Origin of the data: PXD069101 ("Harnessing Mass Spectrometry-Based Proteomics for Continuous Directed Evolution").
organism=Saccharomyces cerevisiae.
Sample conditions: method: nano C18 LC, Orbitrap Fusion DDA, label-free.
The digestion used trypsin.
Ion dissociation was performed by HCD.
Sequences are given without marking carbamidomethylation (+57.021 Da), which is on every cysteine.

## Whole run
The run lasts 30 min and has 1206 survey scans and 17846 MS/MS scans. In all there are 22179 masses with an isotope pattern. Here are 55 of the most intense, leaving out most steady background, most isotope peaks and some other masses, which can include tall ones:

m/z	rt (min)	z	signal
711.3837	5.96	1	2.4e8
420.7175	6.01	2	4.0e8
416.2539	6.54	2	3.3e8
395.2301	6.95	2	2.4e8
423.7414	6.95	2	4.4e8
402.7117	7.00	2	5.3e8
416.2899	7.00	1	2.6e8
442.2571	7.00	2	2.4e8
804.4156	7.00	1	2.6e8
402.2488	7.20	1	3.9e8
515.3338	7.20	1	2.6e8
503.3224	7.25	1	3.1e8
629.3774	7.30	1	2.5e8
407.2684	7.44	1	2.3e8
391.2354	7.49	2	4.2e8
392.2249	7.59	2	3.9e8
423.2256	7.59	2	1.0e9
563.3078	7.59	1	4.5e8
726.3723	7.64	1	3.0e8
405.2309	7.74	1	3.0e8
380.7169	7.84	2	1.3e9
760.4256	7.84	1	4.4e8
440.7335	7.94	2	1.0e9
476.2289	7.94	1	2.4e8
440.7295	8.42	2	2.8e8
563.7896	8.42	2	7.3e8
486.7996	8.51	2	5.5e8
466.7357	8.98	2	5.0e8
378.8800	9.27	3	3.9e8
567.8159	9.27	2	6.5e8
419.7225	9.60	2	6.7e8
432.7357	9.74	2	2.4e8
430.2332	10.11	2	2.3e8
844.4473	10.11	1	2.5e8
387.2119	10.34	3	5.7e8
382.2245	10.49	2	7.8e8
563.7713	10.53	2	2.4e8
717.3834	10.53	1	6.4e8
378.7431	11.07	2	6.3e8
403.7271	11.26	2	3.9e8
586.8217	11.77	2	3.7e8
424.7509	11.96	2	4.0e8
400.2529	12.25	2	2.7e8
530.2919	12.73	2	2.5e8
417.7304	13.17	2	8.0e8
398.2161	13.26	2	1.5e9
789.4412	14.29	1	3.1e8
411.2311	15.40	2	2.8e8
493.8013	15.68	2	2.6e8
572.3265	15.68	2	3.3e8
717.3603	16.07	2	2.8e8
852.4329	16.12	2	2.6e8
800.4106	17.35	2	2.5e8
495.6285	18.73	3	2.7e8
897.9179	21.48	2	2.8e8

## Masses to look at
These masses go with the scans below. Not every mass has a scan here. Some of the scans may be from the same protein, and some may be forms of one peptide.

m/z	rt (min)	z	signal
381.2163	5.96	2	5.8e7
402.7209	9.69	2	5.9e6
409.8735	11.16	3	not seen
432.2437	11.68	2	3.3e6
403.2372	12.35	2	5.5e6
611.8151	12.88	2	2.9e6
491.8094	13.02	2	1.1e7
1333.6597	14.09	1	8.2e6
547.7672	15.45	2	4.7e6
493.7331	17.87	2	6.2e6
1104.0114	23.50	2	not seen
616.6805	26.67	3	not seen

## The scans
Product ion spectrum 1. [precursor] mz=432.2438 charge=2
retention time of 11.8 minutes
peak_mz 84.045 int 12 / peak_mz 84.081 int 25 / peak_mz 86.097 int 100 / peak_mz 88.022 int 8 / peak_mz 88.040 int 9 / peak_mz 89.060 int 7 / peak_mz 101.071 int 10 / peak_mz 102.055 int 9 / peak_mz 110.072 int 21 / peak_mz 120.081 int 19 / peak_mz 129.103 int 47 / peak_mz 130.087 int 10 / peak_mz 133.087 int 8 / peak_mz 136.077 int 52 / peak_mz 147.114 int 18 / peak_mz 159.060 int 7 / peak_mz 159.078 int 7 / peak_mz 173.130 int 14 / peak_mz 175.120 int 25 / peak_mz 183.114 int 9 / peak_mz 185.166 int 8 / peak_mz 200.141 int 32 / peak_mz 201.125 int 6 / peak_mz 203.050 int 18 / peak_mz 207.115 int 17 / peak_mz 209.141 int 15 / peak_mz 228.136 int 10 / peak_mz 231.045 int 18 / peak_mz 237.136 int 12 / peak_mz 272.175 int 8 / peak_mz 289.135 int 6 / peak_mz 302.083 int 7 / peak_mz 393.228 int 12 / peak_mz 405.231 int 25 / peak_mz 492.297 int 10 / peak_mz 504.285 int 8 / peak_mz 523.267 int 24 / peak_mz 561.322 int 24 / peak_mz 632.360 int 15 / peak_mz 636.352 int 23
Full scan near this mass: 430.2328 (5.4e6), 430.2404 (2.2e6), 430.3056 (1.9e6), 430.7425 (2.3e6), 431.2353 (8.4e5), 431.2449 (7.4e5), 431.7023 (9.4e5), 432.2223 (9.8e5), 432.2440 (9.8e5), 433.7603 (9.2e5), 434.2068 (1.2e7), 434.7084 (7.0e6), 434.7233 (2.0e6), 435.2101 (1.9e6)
ID: NLIAYNR (0.85)
Protein: Amidophosphoribosyltransferase (ADE4, P04046)
Fragment matches:
86.097  Imm-L/I
136.077  Imm-Y
175.120  y1
200.141  a2
228.136  b2
523.267  y4
636.352  y5

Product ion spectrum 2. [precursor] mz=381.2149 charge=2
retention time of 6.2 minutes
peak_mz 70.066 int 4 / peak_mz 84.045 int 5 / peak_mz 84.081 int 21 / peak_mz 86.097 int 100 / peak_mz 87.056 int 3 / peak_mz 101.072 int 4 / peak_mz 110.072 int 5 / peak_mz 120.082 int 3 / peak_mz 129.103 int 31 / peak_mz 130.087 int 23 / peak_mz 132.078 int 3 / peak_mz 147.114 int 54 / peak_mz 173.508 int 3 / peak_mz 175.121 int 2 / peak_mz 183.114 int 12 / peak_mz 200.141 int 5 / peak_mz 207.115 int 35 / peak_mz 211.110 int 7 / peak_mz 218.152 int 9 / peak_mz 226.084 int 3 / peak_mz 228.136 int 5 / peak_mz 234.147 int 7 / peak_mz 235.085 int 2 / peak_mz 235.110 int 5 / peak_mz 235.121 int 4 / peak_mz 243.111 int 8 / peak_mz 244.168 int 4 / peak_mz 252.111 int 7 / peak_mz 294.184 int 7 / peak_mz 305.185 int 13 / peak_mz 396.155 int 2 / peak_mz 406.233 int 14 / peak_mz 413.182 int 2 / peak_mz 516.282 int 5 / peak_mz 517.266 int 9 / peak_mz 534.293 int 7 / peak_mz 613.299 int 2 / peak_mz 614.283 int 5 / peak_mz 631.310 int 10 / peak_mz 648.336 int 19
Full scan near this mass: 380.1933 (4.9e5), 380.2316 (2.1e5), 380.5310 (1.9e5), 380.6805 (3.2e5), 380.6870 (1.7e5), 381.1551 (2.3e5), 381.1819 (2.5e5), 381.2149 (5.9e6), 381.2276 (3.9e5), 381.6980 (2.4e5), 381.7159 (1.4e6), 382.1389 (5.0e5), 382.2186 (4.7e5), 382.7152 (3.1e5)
ID: LNQTSAK (0.99)
Protein: D-3-phosphoglycerate dehydrogenase 2 (SER33, P40510) (or a close relative)
Fragment matches:
84.045  Imm-Q-NH3
84.081  Imm-K-NH3
86.097  Imm-L/I
87.056  Imm-N
101.072  Imm-Q
129.103  y1-H2O
130.087  y1-NH3
147.114  y1
200.141  a2
211.110  b2-NH3
218.152  y2
228.136  b2
243.111  internal NQ
305.185  y3
406.233  y4
516.282  y5-H2O
517.266  y5-NH3
534.293  y5
631.310  y6-NH3
648.336  y6

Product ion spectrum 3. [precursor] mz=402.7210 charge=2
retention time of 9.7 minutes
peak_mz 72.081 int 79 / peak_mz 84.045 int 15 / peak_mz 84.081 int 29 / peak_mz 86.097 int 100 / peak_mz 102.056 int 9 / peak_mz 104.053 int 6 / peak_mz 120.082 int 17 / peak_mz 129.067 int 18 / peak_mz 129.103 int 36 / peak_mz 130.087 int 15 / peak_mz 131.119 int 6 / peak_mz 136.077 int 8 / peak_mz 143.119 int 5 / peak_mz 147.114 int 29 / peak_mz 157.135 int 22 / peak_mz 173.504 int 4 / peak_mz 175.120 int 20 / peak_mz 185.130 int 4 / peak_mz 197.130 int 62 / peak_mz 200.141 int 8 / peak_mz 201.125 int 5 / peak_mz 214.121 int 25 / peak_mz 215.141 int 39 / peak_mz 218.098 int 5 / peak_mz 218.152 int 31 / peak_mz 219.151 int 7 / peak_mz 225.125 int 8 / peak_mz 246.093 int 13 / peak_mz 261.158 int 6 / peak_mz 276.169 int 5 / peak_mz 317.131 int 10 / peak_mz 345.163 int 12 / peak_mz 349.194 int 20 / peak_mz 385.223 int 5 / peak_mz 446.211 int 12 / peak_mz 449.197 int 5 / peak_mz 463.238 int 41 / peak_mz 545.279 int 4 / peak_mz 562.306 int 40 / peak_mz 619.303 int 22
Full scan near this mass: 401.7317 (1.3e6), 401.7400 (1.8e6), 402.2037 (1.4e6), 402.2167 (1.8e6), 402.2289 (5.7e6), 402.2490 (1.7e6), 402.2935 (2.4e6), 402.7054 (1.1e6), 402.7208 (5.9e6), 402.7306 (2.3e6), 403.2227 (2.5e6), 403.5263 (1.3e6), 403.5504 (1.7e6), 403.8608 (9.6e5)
ID: EIVNMAK (0.99)
Protein: Amidophosphoribosyltransferase (ADE4, P04046)
Fragment matches:
72.081  Imm-V
84.045  Imm-E-H2O
84.081  Imm-K-NH3
86.097  Imm-L/I
102.056  a1
104.053  Imm-M
129.103  y1-H2O
130.087  y1-NH3
147.114  y1
200.141  y2-H2O
201.125  y2-NH3
214.121  internal VN
215.141  a2
218.098  internal NM-CO
218.152  y2
225.125  b2-H2O
246.093  internal NM
317.131  internal NMA
345.163  internal VNM
349.194  y3
446.211  y4-NH3
463.238  y4
545.279  y5-NH3
562.306  y5

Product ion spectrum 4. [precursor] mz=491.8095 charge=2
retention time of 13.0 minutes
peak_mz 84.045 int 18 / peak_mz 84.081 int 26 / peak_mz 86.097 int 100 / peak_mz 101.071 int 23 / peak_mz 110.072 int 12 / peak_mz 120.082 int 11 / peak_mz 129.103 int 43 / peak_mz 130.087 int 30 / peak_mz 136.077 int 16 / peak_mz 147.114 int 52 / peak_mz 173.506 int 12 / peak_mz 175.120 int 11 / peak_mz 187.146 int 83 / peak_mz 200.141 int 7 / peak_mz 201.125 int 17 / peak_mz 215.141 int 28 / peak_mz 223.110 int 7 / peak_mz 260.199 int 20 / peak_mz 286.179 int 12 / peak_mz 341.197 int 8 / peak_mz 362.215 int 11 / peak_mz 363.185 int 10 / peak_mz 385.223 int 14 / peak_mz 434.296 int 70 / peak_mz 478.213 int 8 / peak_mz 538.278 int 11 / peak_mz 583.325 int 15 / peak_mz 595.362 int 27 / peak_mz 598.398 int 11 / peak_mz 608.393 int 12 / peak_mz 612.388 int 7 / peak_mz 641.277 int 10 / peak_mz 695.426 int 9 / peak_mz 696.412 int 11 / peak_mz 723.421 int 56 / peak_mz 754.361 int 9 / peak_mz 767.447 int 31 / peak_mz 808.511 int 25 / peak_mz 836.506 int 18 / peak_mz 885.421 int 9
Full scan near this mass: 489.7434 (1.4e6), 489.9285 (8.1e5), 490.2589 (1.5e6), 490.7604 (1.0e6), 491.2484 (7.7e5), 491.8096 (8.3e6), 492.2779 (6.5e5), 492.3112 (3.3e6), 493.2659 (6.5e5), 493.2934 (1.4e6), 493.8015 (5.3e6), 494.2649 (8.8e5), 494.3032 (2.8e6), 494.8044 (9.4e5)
ID: DLRPLQIK (0.98)
Protein: Small ribosomal subunit protein eS7B (RPS7B, P48164)
Fragment matches:
84.045  Imm-Q-NH3
84.081  Imm-K-NH3
86.097  Imm-L/I
101.071  Imm-Q
129.103  y1-H2O
130.087  y1-NH3
147.114  y1
201.125  a2
260.199  y2
362.215  b6++
385.223  b3
434.296  y7++
595.362  b5
598.398  y5
695.426  a6
723.421  b6
808.511  a7
836.506  b7

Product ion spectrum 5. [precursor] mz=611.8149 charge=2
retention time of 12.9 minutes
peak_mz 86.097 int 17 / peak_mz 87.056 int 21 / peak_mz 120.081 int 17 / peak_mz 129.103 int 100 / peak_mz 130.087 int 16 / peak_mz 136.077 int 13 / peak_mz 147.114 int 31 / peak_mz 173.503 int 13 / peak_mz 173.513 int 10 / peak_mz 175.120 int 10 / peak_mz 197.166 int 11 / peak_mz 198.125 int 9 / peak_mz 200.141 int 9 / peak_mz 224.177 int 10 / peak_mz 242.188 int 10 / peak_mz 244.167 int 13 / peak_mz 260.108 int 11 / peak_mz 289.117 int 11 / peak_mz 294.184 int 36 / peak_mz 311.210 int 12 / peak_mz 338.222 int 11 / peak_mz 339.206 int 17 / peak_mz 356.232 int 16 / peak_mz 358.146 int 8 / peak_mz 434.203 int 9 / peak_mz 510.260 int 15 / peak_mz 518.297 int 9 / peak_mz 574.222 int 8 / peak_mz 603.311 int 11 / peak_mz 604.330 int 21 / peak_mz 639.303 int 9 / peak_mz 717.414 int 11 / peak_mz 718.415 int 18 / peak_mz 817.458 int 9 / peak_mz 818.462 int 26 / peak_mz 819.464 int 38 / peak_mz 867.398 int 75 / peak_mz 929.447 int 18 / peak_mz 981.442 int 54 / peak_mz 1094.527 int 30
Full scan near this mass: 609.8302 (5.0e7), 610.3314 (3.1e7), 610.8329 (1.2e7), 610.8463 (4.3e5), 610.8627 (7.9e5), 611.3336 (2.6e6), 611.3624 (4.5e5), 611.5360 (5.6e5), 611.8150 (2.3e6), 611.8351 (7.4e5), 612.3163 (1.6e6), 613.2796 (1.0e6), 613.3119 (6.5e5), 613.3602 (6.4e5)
ID: KLNPMESEFK (0.99)
Protein: Amidophosphoribosyltransferase (ADE4, P04046)
Fragment matches:
86.097  Imm-L/I
87.056  Imm-N
120.081  Imm-F
129.103  y1-H2O
130.087  y1-NH3
147.114  y1
224.177  b2-H2O
242.188  b2
294.184  y2
338.222  b3-H2O
339.206  b3-NH3
356.232  b3
358.146  internal PME
434.203  y7++
510.260  y4
574.222  internal PMESE
639.303  y5
867.398  y7
929.447  b8
981.442  y8
1094.527  y9

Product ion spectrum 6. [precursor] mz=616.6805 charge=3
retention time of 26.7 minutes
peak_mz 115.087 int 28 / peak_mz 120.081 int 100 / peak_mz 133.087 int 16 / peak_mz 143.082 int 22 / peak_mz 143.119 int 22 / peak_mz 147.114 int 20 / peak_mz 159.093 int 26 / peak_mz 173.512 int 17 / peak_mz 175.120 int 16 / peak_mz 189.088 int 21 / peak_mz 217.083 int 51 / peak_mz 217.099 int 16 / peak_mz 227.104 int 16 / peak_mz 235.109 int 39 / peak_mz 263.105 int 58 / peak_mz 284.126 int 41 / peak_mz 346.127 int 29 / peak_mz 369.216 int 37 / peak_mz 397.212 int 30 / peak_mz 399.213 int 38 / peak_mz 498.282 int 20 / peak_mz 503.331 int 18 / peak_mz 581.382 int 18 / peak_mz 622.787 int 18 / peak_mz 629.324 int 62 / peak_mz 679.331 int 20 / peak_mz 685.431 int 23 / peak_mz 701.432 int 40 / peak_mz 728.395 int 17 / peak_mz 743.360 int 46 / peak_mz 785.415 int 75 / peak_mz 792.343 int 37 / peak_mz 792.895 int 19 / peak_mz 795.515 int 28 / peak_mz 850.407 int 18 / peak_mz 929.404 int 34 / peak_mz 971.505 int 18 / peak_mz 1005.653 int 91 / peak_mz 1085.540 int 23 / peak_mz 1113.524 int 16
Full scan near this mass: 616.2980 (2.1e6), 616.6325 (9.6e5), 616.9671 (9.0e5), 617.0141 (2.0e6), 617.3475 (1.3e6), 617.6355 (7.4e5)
ID: TDETPEGLPLTILLAHK (0.90)
Protein: S-adenosylmethionine synthase 2 (SAM2, P19358) (or a close relative)
Fragment matches:
147.114  y1
189.088  a2
217.083  b2
284.126  internal PEG
346.127  b3
397.212  internal PEGL
503.331  y9++
581.382  y5
701.432  y13++
795.515  y7
1005.653  y9

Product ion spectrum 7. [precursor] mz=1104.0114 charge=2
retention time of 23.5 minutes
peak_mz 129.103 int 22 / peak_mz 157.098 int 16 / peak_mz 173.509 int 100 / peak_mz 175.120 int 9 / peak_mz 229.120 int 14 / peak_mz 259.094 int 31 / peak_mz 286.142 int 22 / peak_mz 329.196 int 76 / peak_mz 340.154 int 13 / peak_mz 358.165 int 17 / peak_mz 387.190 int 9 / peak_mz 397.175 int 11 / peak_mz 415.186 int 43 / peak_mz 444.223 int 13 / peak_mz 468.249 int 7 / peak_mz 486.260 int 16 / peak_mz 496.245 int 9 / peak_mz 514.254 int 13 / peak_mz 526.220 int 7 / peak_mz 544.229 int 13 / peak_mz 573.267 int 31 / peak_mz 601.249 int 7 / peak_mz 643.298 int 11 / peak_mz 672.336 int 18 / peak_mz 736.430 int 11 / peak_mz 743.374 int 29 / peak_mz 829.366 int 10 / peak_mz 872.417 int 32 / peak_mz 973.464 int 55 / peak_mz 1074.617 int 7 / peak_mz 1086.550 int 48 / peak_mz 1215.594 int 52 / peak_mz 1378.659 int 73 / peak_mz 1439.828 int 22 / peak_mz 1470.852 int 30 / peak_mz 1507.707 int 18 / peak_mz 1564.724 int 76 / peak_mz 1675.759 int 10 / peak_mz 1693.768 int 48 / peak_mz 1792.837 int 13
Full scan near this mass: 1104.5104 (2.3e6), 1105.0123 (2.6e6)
ID: GVEEVEGEYELTEAVEDGPR (0.99)
Protein: Large ribosomal subunit protein uL18 (RPL5, P26321)
Fragment matches:
129.103  a2
157.098  b2
175.120  y1
229.120  internal VE
259.094  internal EE
286.142  b3
329.196  y3
340.154  internal VEE-H2O
358.165  internal VEE
387.190  a4
397.175  b4-H2O
415.186  b4
444.223  y4
486.260  a5
496.245  b5-H2O
514.254  b5
573.267  y5
643.298  b6
672.336  y6
743.374  y7
829.366  b8
872.417  y8
973.464  y9
1086.550  y10
1215.594  y11
1378.659  y12
1507.707  y13
1564.724  y14
1675.759  y15-H2O
1693.768  y15
1792.837  y16

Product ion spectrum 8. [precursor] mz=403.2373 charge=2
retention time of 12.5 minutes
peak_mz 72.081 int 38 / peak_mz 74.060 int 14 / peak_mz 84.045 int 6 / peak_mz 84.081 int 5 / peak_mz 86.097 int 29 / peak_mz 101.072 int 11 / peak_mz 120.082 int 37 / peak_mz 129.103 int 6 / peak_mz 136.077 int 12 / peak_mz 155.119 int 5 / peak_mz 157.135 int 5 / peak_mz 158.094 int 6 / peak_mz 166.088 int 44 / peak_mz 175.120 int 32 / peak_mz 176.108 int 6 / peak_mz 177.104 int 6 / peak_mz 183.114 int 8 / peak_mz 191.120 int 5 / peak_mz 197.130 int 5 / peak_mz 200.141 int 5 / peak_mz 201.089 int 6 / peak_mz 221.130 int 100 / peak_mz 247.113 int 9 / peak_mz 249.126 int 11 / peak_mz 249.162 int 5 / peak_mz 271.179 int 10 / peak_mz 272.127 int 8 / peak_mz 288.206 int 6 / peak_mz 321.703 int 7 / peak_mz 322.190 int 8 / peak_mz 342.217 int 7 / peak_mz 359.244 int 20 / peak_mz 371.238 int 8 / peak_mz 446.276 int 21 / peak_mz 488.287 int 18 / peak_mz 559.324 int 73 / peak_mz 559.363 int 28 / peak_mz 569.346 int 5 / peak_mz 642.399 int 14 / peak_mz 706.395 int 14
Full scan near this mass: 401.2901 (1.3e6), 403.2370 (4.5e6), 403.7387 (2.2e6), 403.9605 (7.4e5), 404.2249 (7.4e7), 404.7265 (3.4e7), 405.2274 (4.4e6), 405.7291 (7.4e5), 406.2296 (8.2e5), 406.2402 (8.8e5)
ID: unknown

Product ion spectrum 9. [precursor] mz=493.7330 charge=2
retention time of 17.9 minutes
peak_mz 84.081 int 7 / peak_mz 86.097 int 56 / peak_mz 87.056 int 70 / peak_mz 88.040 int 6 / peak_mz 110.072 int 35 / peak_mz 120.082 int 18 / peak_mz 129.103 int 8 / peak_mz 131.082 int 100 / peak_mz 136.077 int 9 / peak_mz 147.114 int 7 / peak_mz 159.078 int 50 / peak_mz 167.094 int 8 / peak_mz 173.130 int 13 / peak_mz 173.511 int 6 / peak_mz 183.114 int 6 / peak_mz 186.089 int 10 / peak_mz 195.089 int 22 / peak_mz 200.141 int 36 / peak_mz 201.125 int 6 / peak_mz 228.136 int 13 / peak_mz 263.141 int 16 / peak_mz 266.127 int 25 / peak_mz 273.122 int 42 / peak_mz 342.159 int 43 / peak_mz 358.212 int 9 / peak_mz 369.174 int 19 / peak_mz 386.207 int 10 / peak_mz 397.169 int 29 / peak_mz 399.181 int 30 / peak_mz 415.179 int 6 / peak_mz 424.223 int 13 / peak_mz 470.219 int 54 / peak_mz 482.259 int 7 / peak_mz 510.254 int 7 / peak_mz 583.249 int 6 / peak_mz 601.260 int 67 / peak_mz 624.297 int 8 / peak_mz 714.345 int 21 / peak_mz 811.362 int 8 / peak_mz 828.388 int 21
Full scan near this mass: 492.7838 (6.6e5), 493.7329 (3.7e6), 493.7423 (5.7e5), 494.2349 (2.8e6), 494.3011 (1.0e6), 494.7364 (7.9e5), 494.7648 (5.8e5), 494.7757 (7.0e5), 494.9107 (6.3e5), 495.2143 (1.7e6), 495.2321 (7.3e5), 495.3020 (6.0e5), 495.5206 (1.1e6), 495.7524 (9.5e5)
ID: SANLMAGHW (0.99)
Protein: Alcohol dehydrogenase 1 (ADH1, P00330)
Fragment matches:
86.097  Imm-L/I
87.056  Imm-N
110.072  Imm-H
131.082  a2
159.078  b2
167.094  internal GH-CO
186.089  internal AN
195.089  internal GH
200.141  internal NL-CO
228.136  internal NL
266.127  internal AGH
273.122  b3
342.159  y2
358.212  a4
386.207  b4
397.169  internal MAGH
399.181  y3
470.219  y4
601.260  y5
714.345  y6
811.362  y7-NH3
828.388  y7

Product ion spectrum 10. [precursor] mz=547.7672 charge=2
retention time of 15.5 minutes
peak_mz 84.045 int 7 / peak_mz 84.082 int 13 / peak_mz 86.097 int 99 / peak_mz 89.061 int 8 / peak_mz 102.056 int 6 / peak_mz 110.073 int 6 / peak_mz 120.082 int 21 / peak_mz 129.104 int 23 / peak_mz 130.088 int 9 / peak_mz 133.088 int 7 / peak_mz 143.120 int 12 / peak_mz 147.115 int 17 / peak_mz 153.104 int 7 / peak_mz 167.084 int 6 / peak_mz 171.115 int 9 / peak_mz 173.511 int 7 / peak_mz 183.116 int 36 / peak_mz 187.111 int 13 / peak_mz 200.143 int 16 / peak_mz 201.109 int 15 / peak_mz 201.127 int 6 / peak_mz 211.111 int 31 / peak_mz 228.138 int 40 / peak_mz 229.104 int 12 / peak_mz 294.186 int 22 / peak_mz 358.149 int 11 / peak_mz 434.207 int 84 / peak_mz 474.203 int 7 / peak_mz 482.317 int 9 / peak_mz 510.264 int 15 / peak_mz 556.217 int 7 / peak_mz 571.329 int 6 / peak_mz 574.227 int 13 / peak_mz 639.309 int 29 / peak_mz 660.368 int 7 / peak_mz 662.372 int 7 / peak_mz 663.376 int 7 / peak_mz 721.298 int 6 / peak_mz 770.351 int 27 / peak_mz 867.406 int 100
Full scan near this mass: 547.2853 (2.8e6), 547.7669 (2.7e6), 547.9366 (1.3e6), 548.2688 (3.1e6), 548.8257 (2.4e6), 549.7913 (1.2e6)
Compared with scan 5, this peptide measures about 128.10 Da lighter. The peaks in common include that scan's y1, y2, y4, y5, y7 and y7++. Moved by the same mass: that scan's b3 to 228.138 (b2 here).
ID: LNPMESEFK (0.99)
Protein: Amidophosphoribosyltransferase (ADE4, P04046)
Fragment matches:
84.045  Imm-E-H2O
84.082  Imm-K-NH3
86.097  Imm-L/I
102.056  Imm-E
120.082  Imm-F
129.104  y1-H2O
130.088  y1-NH3
147.115  y1
200.143  a2
201.109  internal PM-CO
211.111  b2-NH3
228.138  b2
229.104  internal PM
294.186  y2
358.149  internal PME
434.207  y7++
510.264  y4
574.227  internal PMESE
639.309  y5
721.298  internal PMESEF
770.351  y6
867.406  y7

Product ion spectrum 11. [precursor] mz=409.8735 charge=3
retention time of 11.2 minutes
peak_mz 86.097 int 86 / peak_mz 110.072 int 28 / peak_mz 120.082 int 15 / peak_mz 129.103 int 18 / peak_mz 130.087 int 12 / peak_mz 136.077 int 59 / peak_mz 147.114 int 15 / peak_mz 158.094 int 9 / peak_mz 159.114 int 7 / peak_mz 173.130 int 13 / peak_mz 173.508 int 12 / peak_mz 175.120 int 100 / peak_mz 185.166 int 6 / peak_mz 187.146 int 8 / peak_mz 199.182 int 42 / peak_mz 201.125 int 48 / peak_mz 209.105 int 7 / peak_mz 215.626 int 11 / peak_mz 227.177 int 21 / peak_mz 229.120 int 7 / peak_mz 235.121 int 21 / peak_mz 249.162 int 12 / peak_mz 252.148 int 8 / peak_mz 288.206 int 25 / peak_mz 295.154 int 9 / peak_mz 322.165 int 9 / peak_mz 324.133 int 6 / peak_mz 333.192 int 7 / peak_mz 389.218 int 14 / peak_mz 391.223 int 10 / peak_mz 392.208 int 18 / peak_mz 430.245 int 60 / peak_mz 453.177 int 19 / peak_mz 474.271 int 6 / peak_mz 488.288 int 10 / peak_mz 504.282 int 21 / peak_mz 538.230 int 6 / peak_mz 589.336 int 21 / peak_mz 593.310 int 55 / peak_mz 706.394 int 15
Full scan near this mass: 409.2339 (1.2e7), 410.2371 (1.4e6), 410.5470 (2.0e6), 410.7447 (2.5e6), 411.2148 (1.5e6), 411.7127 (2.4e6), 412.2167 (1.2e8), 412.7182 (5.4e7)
ID: HADEISTADLR (0.99)
Protein: S-adenosylmethionine synthase 2 (SAM2, P19358)
Fragment matches:
86.097  Imm-L/I
110.072  Imm-H
158.094  y1-NH3
175.120  y1
209.105  b2
288.206  y2
324.133  b3
453.177  b4
474.271  y4

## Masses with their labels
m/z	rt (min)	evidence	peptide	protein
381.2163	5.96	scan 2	LNQTSAK	SER33 (or a close relative)
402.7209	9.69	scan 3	EIVNMAK	ADE4
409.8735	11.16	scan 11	HADEISTADLR	SAM2
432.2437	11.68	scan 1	NLIAYNR	ADE4
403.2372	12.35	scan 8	unassigned	-
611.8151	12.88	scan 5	KLNPMESEFK	ADE4
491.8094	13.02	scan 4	DLRPLQIK	RPS7B
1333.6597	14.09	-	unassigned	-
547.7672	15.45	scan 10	LNPMESEFK	ADE4
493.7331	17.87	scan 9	SANLMAGHW	ADH1
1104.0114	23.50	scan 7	GVEEVEGEYELTEAVEDGPR	RPL5
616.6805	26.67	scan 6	TDETPEGLPLTILLAHK	SAM2 (or a close relative)

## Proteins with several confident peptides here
- Scans 1, 3, 5 and 10: 4 peptides of Amidophosphoribosyltransferase (ADE4, P04046). These scans cover residues 356-365, 384-390 and 421-427 of its 510 residues.
- Scans 6 and 11: 2 peptides of S-adenosylmethionine synthase 2 (SAM2, P19358). These scans cover residues 132-148 and 198-208 of its 384 residues. 1 of the peptides could also come from a close relative.